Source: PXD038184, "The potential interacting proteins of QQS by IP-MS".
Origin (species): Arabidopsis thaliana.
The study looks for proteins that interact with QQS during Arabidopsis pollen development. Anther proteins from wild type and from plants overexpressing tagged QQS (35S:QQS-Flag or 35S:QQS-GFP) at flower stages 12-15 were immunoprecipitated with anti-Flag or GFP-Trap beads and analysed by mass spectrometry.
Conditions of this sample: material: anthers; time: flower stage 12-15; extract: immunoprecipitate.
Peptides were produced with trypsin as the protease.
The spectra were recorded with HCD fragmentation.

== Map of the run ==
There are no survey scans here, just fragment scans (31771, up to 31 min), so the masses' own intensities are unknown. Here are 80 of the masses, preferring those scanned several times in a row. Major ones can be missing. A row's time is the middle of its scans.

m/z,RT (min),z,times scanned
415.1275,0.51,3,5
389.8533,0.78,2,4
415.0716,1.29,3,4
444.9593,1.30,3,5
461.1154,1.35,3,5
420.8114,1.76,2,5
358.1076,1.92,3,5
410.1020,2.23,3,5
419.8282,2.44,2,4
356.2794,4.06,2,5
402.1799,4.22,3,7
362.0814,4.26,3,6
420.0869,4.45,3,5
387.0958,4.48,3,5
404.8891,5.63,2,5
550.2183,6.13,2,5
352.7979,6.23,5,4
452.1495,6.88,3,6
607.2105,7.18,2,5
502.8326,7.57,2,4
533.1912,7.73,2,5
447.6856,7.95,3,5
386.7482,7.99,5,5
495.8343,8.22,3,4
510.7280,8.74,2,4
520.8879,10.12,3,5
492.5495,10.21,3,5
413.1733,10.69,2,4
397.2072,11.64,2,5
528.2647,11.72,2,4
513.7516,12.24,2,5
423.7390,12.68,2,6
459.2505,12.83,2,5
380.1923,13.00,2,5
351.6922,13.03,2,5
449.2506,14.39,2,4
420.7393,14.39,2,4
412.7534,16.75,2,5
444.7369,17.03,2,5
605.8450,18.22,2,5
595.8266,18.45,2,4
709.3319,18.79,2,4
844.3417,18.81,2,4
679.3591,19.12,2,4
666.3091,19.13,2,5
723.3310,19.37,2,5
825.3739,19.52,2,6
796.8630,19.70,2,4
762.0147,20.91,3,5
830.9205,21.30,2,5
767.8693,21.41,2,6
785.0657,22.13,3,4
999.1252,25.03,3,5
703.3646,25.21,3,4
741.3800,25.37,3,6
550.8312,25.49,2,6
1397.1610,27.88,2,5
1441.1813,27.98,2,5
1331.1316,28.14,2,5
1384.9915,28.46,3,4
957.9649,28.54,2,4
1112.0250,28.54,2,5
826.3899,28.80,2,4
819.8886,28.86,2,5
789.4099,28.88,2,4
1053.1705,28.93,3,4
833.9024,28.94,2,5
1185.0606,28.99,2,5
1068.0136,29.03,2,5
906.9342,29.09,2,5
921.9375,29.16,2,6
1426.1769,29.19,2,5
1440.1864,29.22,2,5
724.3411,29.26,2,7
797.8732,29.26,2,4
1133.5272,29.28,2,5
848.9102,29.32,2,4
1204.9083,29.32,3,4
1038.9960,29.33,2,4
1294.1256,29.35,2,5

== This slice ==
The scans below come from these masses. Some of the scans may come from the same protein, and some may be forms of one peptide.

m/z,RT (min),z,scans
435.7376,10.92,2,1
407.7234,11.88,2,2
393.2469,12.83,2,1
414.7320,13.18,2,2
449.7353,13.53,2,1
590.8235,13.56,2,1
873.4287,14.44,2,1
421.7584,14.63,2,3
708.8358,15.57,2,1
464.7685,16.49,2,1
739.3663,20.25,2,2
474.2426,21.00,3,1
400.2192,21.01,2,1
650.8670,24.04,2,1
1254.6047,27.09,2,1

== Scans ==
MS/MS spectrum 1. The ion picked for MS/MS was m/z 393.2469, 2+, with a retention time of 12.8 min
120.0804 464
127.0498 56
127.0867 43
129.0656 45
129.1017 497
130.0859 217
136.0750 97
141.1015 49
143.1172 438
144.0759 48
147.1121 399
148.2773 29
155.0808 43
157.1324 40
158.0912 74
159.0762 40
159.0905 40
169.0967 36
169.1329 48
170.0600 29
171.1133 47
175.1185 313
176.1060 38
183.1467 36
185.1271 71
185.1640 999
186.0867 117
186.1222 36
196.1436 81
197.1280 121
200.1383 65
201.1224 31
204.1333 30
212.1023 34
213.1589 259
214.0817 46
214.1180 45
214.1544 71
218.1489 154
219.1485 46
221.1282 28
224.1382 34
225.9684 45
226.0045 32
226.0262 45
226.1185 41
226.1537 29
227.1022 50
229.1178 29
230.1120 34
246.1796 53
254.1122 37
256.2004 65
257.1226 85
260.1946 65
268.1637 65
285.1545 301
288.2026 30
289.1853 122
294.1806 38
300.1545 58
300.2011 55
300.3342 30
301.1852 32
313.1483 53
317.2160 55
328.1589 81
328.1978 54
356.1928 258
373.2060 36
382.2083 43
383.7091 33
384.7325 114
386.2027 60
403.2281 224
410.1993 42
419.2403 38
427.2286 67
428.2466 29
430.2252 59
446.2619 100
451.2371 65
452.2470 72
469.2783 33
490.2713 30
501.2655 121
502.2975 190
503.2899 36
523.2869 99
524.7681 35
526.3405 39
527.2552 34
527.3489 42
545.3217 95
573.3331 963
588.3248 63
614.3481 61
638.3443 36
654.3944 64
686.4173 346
First choice: VLAVNAAK
Confidence: almost certain
Source protein: T-complex protein 1 subunit alpha (CCT1, P28769)
Assigned peaks:
185.1640,a2
573.3331,y6
129.1017,y1-H2O
147.1121,y1
686.4173,y7
285.1545,internal AVN
213.1589,b2
356.1928,internal AVNA
403.2281,y4
130.0859,y1-NH3
502.2975,y5
218.1489,y2
289.1853,y3
384.7325,prec-NH3++
257.1226,internal NAA
200.1383,y2-H2O
256.2004,a3
386.2027,y4-NH3
201.1224,y2-NH3

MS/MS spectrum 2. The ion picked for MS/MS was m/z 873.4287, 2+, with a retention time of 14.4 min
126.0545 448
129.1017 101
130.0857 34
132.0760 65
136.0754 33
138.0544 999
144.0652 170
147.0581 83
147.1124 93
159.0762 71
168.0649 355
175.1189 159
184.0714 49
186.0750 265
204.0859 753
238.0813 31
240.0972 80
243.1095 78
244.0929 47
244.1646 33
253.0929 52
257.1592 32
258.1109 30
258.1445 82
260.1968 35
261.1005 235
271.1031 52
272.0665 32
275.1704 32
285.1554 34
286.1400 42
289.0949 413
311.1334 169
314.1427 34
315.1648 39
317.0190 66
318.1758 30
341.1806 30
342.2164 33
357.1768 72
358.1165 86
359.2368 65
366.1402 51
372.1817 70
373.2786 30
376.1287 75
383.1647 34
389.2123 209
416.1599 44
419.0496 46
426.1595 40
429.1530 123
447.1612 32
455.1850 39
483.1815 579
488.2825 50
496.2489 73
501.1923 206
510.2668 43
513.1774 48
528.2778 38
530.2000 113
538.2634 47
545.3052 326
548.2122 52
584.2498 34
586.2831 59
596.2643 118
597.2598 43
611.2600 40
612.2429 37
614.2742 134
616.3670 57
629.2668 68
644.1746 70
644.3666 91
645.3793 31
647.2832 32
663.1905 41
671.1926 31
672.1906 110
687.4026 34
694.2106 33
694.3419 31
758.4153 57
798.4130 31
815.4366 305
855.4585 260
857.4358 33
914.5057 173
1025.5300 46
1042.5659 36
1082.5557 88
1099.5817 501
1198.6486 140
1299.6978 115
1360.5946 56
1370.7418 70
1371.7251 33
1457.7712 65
First choice: NC(pam)SATVGQVGNVGVNQK
Confidence: more likely than not
Source protein: Large ribosomal subunit protein uL2cz/uL2cy (rpl2-A, P56791), if the peptide is right
Assigned peaks:
1099.5817,y11
289.0949,b2
545.3052,y5
815.4366,y8
261.1005,a2
389.2123,y3
914.5057,y9
1198.6486,y12
429.1530,b4-H2O
1299.6978,y13
530.2000,b5-H2O
129.1017,y1-H2O
147.1124,y1
644.3666,y6
1082.5557,y11-NH3
358.1165,b3-H2O
258.1445,y2-NH3
376.1287,b3
372.1817,y3-NH3
1370.7418,y14
629.2668,b6-H2O
1457.7712,y15
758.4153,y7
548.2122,b5
488.2825,y4
1025.5300,y10-NH3
528.2778,y5-NH3
1042.5659,y10
285.1554,internal VGQ
130.0857,y1-NH3
647.2832,b6
272.0665,b2-NH3
447.1612,b4
257.1592,y2-H2O
275.1704,y2
798.4130,y8-NH3

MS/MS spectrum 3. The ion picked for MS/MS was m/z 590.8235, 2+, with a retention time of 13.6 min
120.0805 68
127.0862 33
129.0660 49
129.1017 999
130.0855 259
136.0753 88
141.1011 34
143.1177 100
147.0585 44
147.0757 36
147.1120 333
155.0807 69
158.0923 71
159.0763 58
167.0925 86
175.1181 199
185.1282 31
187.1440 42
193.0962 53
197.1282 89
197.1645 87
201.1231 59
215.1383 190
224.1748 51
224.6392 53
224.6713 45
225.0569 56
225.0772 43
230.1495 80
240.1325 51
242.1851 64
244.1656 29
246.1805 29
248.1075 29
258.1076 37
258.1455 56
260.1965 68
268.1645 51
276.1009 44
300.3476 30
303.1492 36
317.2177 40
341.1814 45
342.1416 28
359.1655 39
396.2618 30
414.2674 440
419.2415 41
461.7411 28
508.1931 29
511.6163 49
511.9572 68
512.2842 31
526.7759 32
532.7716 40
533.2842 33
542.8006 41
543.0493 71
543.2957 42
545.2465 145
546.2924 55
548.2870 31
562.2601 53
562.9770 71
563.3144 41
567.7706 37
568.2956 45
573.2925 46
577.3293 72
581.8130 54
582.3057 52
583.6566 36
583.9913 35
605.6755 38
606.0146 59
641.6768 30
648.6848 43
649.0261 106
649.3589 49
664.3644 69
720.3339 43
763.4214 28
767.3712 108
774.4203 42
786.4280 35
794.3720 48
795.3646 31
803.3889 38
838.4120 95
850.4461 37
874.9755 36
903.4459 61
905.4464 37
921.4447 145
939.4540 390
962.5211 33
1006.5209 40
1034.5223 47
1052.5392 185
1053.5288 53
First choice: KLTC(pam)SYPGIK
Confidence: highly likely
Source protein: Phosphoribulokinase, chloroplastic (At1g32060, P25697)
Assigned peaks:
129.1017,y1-H2O
414.2674,y4
939.4540,y8
147.1120,y1
130.0855,y1-NH3
1052.5392,y9
921.4447,b8
767.3712,b6
838.4120,y7
136.0753,immonium Y
577.3293,y5
664.3644,y6
260.1965,y2
242.1851,b2
903.4459,b8-H2O
581.8130,prec-H2O++
582.3057,prec-NH3++
224.1748,b2-H2O
268.1645,internal PGI
1034.5223,b9
317.2177,y3
526.7759,y9++
396.2618,y4-H2O

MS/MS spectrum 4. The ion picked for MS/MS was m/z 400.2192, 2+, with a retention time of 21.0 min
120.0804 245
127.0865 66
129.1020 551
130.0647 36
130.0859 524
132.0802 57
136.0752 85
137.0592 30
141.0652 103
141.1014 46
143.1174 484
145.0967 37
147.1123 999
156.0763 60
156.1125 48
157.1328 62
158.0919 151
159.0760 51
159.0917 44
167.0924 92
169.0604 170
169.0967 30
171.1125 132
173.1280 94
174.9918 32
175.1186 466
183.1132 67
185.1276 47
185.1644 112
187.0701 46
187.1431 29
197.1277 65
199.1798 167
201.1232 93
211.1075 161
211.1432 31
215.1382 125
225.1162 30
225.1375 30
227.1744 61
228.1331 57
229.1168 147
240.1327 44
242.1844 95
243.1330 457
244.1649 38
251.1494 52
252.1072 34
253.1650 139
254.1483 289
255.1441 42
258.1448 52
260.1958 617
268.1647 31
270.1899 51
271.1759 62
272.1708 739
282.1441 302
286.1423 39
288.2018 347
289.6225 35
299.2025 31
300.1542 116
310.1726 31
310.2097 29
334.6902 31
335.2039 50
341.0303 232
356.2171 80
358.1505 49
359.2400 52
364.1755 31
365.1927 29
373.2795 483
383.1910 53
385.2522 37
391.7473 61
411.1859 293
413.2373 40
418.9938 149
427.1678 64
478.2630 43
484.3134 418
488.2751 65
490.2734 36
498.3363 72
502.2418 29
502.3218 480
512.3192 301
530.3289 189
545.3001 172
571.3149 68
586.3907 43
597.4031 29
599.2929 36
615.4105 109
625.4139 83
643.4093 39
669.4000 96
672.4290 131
First choice: (fo)-VTALDPR
Confidence: highly likely
Source protein: Phosphoribulokinase, chloroplastic (At1g32060, P25697)
Assigned peaks:
272.1708,y2
175.1186,y1
282.1441,b3-H2O
211.1075,b2-H2O
158.0919,y1-NH3
229.1168,b2
300.1542,b3
201.1232,a2
571.3149,y5
255.1441,y2-NH3
413.2373,b4

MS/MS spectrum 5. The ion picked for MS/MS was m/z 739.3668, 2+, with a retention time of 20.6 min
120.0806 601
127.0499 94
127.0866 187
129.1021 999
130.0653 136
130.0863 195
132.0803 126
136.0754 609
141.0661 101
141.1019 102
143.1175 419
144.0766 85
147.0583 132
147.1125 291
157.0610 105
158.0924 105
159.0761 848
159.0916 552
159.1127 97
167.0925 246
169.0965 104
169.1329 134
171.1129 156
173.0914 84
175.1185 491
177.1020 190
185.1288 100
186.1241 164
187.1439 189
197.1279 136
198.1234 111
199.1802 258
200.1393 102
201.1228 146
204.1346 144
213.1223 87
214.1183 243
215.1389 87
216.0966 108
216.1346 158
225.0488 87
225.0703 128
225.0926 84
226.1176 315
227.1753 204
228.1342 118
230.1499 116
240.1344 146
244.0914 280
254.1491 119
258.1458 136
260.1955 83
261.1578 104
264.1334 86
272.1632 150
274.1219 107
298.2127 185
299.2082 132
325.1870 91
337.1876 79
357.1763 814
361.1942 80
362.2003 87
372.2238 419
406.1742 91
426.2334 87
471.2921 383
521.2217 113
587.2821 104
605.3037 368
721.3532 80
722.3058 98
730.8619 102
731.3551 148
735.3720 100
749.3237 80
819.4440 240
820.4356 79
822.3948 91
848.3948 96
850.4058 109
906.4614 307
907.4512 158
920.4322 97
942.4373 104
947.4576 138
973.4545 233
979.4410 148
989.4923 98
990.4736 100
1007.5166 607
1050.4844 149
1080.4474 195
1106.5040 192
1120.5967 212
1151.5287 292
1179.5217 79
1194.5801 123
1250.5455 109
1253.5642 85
First choice: unknown

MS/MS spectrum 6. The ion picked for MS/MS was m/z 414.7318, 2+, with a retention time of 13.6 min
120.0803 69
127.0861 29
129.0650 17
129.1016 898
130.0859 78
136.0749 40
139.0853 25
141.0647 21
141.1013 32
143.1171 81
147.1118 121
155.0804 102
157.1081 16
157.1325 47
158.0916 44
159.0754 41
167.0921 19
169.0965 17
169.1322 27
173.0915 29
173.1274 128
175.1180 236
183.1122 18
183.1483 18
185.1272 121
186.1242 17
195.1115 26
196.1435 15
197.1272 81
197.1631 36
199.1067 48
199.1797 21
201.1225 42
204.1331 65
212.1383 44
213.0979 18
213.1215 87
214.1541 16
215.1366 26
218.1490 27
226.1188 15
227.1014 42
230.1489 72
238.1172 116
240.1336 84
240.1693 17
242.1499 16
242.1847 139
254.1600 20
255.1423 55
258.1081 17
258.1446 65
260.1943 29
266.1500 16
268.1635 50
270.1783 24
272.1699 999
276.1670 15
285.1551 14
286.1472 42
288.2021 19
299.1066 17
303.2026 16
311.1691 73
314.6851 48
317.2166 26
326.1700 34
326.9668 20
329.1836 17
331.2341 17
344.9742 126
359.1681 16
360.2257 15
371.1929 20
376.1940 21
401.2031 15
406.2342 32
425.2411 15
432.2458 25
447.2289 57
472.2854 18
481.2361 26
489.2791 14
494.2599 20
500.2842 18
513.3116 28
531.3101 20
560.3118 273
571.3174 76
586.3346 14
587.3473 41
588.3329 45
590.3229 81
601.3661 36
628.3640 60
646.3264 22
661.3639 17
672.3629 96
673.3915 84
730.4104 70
Against scan 4, this peptide measures about 29.03 Da heavier. The peaks in common include scan 4's y1, y2 and y5. Moved by the same mass: that scan's b2 to 258.1446, b3 to 329.1836.
First choice: (cam)-VTALDPR
Confidence: highly likely
Source protein: Phosphoribulokinase, chloroplastic (At1g32060, P25697)
Assigned peaks:
272.1699,y2
129.1016,a1
175.1180,y1
185.1272,internal AL
155.0804,internal TA-H2O
672.3629,y6
240.1336,b2-H2O
571.3174,y5
311.1691,b3-H2O
230.1489,a2
258.1446,b2
255.1423,y2-NH3
157.1325,internal AL-CO
158.0916,y1-NH3
326.1700,internal LDP
173.0915,internal TA
254.1600,y2-H2O
500.2842,y4
329.1836,b3
157.1081,y1-H2O
401.2031,internal TALD

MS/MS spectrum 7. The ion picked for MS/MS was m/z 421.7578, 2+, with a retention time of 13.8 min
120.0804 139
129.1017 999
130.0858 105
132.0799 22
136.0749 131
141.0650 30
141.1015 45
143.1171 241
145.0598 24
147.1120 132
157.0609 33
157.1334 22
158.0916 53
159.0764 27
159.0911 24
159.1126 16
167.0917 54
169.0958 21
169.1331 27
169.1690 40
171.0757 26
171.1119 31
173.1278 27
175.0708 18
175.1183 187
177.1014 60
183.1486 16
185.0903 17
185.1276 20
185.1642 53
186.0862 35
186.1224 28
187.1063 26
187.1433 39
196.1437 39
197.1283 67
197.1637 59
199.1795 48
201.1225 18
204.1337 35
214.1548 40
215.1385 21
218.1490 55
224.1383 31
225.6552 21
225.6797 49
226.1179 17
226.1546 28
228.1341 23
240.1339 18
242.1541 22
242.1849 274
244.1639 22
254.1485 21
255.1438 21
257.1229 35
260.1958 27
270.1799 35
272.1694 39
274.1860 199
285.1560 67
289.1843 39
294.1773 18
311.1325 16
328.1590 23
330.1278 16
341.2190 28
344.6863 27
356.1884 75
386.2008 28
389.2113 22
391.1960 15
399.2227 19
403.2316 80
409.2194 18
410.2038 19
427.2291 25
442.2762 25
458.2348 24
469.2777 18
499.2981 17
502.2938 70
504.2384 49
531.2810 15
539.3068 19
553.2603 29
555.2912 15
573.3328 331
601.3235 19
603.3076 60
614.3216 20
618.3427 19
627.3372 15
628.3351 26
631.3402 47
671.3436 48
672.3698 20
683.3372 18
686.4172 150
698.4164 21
Against scan 1, the neutral mass is about 57.02 Da heavier. Recurring here: that scan's y1, y2, y3, y4, y5, y6 and y7. Shifted by that mass: that scan's b2 to 270.1799.
First choice: (cam)-VLAVNAAK
Confidence: highly likely
Source protein: T-complex protein 1 subunit alpha (CCT1, P28769)
Assigned peaks:
129.1017,a1
573.3328,y6
242.1849,a2
143.1171,internal AV-CO
686.4172,y7
147.1120,y1
130.0858,y1-NH3
403.2316,y4
356.1884,internal AVNA
502.2938,y5
285.1560,internal AVN
218.1490,y2
158.0916,internal NA-CO
289.1843,y3
257.1229,internal NAA
270.1799,b2
186.0862,internal NA
171.1119,internal AV
386.2008,y4-NH3
341.2190,b3
157.1334,internal LA-CO
185.1276,internal LA
201.1225,y2-NH3

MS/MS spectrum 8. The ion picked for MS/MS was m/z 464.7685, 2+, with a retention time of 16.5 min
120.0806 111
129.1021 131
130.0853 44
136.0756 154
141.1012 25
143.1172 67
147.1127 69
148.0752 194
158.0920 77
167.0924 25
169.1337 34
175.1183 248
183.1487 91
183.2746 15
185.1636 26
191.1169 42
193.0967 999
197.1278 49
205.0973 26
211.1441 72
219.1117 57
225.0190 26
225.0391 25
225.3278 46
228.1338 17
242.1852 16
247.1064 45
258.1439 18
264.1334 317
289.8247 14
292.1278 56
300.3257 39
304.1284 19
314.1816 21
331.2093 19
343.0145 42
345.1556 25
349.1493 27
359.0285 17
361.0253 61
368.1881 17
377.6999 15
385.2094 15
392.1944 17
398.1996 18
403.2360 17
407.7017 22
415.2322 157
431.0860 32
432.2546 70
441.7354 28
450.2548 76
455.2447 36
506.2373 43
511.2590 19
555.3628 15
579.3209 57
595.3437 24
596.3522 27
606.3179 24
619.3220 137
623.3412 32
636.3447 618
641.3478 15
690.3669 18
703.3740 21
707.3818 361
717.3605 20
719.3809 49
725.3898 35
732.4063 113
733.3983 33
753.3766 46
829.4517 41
First choice: VPLINC(pam)AK
Confidence: about even
Source protein: T-complex protein 1 subunit alpha (CCT1, P28769), if the peptide is right
Assigned peaks:
415.2322,y7++
619.3220,y5
129.1021,y1-H2O
732.4063,y6
147.1127,y1
197.1278,b2
130.0853,y1-NH3
506.2373,y4
829.4517,y7
169.1337,a2
392.1944,y3

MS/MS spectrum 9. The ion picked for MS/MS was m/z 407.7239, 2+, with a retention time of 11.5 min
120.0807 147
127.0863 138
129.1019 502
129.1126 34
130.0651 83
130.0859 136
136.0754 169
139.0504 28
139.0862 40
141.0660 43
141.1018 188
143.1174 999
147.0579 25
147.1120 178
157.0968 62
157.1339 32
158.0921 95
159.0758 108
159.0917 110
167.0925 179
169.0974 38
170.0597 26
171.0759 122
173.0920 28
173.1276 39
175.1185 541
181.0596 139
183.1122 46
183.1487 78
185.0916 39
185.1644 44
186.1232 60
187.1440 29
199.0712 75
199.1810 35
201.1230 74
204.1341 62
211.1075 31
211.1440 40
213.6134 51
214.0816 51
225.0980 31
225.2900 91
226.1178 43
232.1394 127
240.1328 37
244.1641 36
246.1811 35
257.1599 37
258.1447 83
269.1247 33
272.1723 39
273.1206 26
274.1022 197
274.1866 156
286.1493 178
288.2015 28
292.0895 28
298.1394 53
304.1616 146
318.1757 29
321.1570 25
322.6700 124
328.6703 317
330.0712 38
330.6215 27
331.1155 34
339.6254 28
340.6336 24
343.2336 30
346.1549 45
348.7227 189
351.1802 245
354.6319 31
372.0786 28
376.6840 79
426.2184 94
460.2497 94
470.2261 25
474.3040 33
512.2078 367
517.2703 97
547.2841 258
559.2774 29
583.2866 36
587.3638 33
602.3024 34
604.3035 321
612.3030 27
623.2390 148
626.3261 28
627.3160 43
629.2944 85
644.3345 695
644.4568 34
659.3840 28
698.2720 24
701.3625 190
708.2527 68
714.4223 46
First choice: (cam)-LPSGEVR
Confidence: about even
Lower-ranked matches: IGPSGEVR (less likely); LPSGE(cam)VR (less likely)
Source protein: Large ribosomal subunit protein uL2cz/uL2cy (rpl2-A, P56791), if the peptide is right
Assigned peaks (top candidate):
143.1174,a1
644.3345,y6
175.1185,y1
547.2841,y5
274.1022,internal SGE
274.1866,y2
322.6700,y6++
158.0921,y1-NH3
460.2497,y4
257.1599,y2-NH3
129.1126,immonium R
626.3261,y6-H2O
470.2261,internal PSGEV

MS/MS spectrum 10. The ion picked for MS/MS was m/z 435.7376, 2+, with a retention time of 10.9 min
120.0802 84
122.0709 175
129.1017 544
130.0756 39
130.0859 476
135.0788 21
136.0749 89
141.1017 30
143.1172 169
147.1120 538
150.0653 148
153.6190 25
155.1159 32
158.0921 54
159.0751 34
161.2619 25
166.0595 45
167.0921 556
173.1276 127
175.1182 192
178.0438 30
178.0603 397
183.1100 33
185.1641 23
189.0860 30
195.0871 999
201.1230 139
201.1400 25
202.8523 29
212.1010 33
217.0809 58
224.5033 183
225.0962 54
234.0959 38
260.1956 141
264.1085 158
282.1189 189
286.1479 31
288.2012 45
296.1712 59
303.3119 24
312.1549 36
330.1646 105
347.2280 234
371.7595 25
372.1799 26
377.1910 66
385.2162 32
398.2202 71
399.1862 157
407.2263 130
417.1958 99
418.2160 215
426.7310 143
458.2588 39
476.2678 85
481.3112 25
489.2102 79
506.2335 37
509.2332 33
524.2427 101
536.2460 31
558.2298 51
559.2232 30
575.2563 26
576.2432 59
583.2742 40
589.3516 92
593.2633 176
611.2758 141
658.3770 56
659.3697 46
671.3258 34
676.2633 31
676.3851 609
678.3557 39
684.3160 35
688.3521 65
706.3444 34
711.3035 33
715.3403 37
First choice: GHSLESIK
Confidence: almost certain
Source protein: Phosphoribulokinase, chloroplastic (At1g32060, P25697)
Assigned peaks:
195.0871,b2
676.3851,y6
167.0921,a2
129.1017,y1-H2O
147.1120,y1
130.0859,y1-NH3
347.2280,y3
282.1189,b3
593.2633,b6-H2O
264.1085,b3-H2O
426.7310,prec-H2O++
611.2758,b6
260.1956,y2
201.1230,internal SL
407.2263,y7++
173.1276,internal SL-CO
330.1646,internal SLE
524.2427,b5
417.1958,internal SLES
589.3516,y5
476.2678,y4
398.2202,y7-H2O++
377.1910,b4-H2O
217.0809,internal ES
658.3770,y6-H2O
225.0962,internal HS
458.2588,y4-H2O
506.2335,b5-H2O
312.1549,internal SLE-H2O
706.3444,b7-H2O
183.1100,internal SL-H2O
189.0860,internal ES-CO

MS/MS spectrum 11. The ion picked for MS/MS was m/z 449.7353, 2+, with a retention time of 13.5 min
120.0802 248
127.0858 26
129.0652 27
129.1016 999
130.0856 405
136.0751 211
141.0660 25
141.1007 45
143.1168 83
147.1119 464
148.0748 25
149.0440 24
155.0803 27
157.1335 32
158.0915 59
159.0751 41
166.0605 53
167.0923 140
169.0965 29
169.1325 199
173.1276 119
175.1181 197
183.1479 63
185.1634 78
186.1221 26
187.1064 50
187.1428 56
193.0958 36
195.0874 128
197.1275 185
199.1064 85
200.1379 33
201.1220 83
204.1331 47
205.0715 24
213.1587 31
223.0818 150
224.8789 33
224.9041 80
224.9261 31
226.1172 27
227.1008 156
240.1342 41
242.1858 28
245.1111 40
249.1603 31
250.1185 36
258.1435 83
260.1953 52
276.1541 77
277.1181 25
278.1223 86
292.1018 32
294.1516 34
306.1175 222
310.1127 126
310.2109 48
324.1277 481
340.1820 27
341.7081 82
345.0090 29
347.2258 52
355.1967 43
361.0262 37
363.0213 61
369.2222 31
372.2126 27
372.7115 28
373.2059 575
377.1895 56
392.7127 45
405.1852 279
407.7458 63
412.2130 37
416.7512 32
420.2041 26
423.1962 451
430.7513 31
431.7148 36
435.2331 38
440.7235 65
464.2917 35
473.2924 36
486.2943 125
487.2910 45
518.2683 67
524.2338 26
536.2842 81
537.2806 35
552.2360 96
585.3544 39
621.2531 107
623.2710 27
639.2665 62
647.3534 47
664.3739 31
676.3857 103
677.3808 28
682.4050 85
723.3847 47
Relative to scan 10, this peptide measures about 28.00 Da heavier. The peaks in common include that scan's y1, y2, y3 and y6. Shifted by that mass: that scan's b2 to 223.0818, b3 to 310.1127, b5 to 552.2360, b6 to 639.2665.
First choice: (fo)-GHSLESIK
Confidence: highly likely
Source protein: Phosphoribulokinase, chloroplastic (At1g32060, P25697)
Assigned peaks:
129.1016,y1-H2O
147.1119,y1
423.1962,b4
130.0856,y1-NH3
405.1852,b4-H2O
223.0818,b2
195.0874,a2
310.1127,b3
621.2531,b6-H2O
676.3857,y6
552.2360,b5
440.7235,prec-H2O++
639.2665,b6
260.1953,y2
347.2258,y3
292.1018,b3-H2O
242.1858,y2-H2O
205.0715,b2-H2O

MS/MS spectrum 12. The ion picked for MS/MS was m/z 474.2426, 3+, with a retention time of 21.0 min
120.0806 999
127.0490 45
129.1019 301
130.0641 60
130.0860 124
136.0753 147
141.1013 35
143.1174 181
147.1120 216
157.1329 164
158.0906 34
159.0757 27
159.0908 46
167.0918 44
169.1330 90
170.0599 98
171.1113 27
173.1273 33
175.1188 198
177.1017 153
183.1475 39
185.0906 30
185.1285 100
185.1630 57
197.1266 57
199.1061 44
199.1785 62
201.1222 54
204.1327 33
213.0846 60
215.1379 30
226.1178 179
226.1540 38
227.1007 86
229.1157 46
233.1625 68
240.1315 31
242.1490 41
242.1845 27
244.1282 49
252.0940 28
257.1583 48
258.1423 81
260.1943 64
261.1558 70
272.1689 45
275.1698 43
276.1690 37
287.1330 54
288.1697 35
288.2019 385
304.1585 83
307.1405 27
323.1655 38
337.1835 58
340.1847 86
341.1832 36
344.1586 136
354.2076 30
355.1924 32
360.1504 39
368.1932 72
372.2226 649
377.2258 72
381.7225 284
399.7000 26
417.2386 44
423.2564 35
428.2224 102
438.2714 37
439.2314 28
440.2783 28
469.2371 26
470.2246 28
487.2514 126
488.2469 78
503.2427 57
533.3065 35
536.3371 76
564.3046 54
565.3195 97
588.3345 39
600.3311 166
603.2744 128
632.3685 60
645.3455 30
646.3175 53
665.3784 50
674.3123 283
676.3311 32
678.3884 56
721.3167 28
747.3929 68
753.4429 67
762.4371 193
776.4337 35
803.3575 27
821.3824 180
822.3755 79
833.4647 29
First choice: KPDFDAFIDPQK
Confidence: almost certain
Source protein: Phosphoribulokinase, chloroplastic (At1g32060, P25697)
Assigned peaks:
120.0806,immonium F
372.2226,y3
129.1019,y1-H2O
674.3123,b6
147.1120,y1
821.3824,b7
600.3311,y5
603.2744,b5
487.2514,y4
130.0860,y1-NH3
258.1423,y2-NH3
488.2469,b4
747.3929,y6
646.3175,a6
244.1282,y4++
257.1583,y2-H2O
275.1698,y2
226.1540,b2
341.1832,b3
355.1924,y3-NH3
470.2246,y4-NH3
469.2371,y4-H2O

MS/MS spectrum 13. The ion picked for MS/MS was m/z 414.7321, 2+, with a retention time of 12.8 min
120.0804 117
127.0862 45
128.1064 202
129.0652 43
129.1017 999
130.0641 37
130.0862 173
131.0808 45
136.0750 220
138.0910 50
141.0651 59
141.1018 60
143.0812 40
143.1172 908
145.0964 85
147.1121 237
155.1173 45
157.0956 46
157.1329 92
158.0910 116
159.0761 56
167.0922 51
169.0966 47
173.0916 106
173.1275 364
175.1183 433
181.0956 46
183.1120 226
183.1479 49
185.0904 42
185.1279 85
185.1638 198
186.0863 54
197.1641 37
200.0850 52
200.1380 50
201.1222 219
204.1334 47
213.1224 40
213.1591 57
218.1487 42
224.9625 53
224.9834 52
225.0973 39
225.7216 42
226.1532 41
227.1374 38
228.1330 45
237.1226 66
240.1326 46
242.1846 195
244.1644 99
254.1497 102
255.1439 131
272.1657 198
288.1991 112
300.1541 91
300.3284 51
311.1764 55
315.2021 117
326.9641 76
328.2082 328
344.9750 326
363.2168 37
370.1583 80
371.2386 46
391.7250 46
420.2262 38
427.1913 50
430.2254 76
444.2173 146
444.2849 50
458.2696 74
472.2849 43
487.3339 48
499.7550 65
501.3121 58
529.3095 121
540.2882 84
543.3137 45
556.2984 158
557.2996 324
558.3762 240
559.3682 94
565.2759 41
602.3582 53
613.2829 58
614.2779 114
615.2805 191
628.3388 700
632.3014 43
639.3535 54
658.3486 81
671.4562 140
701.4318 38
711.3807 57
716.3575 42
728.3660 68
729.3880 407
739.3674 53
First choice: VTALD(cam)PR
Confidence: more likely than not
Source protein: Phosphoribulokinase, chloroplastic (At1g32060, P25697), if the peptide is right
Assigned peaks:
628.3388,y5
175.1183,y1
729.3880,y6
173.1275,a2
557.2996,b5
183.1120,b2-H2O
201.1222,b2
444.2173,y3
255.1439,y2-NH3
158.0910,y1-NH3
254.1497,b3-H2O
244.1644,a3
711.3807,y6-H2O
427.1913,y3-NH3

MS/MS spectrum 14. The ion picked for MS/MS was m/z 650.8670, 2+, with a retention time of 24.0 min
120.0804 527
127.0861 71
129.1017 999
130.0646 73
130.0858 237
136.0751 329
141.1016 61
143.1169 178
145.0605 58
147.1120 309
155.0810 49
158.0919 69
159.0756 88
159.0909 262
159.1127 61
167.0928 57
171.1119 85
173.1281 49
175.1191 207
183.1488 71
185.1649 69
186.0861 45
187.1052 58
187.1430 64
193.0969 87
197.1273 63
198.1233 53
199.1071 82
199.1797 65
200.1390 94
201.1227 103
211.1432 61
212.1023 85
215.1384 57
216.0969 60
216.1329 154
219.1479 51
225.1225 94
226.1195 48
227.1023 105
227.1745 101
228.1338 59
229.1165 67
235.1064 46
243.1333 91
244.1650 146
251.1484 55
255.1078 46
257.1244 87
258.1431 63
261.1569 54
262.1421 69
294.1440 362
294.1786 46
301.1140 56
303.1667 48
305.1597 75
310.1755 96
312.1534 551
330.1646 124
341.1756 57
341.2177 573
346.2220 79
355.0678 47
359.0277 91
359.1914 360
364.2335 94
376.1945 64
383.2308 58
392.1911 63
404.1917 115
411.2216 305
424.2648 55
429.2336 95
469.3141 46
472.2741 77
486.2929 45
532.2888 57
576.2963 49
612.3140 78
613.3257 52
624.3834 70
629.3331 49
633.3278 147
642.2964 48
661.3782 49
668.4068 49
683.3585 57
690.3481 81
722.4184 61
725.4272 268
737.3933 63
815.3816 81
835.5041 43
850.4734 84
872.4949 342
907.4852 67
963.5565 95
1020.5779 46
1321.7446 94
First choice: (fo)-LTSVFGGAAKPPK
Confidence: highly likely
Source protein: Phosphoribulokinase, chloroplastic (At1g32060, P25697)
Assigned peaks:
129.1017,y1-H2O
341.2177,y3
312.1534,b3-H2O
120.0804,immonium F
872.4949,y9
147.1120,y1
411.2216,b4-H2O
725.4272,y8
130.0858,y1-NH3
633.3278,b6
244.1650,y2
330.1646,b3
429.2336,b4
225.1225,b2-H2O
243.1333,b2
257.1244,internal GGAA
690.3481,b7
215.1384,a2
668.4068,y7
576.2963,b5
469.3141,y4
186.0861,internal GGA
486.2929,y10++

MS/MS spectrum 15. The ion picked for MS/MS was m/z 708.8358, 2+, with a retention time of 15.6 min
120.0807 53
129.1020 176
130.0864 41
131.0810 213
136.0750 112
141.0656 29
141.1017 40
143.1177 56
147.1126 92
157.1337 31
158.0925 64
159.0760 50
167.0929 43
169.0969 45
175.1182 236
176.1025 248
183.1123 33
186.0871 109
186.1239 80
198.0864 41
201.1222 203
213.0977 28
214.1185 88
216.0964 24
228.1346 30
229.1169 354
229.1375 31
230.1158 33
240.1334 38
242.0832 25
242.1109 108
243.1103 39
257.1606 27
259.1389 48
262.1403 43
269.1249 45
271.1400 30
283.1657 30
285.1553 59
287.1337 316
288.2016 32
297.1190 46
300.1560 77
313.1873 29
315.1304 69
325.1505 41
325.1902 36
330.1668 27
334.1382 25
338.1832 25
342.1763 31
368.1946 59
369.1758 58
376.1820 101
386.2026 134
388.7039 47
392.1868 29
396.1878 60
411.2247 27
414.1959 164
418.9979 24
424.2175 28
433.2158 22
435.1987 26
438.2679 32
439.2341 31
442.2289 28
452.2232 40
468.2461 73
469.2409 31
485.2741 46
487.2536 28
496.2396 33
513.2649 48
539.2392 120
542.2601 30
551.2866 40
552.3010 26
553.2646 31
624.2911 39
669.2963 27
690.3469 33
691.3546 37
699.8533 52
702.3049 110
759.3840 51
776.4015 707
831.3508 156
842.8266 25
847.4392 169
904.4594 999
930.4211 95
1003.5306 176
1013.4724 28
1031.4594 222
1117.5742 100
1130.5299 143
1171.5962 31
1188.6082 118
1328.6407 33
First choice: (cam)-TQVTVEYYNDK
Confidence: highly likely
Source protein: S-adenosylmethionine synthase 1 (SAM1, P23686)
Assigned peaks:
287.1337,b2
1031.4594,y8
131.0810,a1
129.1020,y1-H2O
831.3508,y6
1130.5299,y9
386.2026,b3
539.2392,y4
136.0750,immonium Y
702.3049,y5
376.1820,y3
930.4211,y7
147.1126,y1
368.1946,b3-H2O
369.1758,b3-NH3
159.0760,b1
259.1389,a2
269.1249,b2-H2O
262.1403,y2
130.0864,y1-NH3
469.2409,b4-H2O
1013.4724,y8-H2O
487.2536,b4
330.1668,internal TVE

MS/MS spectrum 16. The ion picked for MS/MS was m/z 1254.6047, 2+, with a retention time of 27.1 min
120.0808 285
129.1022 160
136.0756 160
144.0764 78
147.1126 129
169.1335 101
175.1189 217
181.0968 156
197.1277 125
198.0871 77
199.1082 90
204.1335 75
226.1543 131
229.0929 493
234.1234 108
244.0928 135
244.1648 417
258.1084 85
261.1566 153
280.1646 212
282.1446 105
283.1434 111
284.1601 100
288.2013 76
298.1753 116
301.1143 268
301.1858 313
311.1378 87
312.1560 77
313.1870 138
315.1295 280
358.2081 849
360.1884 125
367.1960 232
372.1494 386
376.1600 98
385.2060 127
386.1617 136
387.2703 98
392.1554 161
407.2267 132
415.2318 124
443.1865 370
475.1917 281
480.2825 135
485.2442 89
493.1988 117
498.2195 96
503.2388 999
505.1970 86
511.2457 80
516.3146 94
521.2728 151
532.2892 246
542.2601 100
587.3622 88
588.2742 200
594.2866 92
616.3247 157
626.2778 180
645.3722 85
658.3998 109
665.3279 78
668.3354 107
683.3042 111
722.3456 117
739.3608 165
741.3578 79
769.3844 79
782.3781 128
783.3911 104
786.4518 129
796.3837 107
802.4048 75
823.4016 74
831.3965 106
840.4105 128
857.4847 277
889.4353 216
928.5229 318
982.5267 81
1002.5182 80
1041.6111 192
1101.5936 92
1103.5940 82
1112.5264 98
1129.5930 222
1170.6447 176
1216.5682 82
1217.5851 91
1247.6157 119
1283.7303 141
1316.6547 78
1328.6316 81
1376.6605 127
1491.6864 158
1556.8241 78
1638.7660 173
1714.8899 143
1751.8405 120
First choice: YFSPVYLFDEGSTISWIPC(pam)GR
Confidence: more likely than not
Source protein: Phosphoribulokinase, chloroplastic (At1g32060, P25697), if the peptide is right
Assigned peaks:
503.2388,y4
120.0808,immonium F
175.1189,y1
889.4353,y7
1638.7660,y14
136.0756,immonium Y
1491.6864,y13
616.3247,y5
1376.6605,y12
1751.8405,y15
1247.6157,y11
283.1434,a2
594.2866,b5
311.1378,b2
1002.5182,y8
802.4048,y6

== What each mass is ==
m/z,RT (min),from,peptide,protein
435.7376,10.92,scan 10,GHSLESIK,At1g32060
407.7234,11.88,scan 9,(cam)-LPSGEVR (uncertain),"rpl2-A, if the peptide is right"
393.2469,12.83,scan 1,VLAVNAAK,CCT1
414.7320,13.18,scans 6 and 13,(cam)-VTALDPR,At1g32060
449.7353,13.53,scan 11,(fo)-GHSLESIK,At1g32060
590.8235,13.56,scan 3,KLTC(pam)SYPGIK,At1g32060
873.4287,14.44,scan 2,NC(pam)SATVGQVGNVGVNQK (uncertain),"rpl2-A, if the peptide is right"
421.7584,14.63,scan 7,(cam)-VLAVNAAK,CCT1
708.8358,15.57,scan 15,(cam)-TQVTVEYYNDK,SAM1
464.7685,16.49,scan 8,VPLINC(pam)AK (only a guess),"CCT1, if the peptide is right"
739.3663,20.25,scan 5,no label,-
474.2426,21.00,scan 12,KPDFDAFIDPQK,At1g32060
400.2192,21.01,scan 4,(fo)-VTALDPR,At1g32060
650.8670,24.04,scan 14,(fo)-LTSVFGGAAKPPK,At1g32060
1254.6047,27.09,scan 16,YFSPVYLFDEGSTISWIPC(pam)GR (uncertain),"At1g32060, if the peptide is right"

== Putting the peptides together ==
- Scans 3, 4, 6, 10, 11, 12 and 14: 5 peptides of Phosphoribulokinase, chloroplastic (At1g32060, P25697). These scans cover residues 70-82, 117-123, 210-217, 224-235 and 292-301 of its 395 residues. Scans 13 and 16 may belong here too.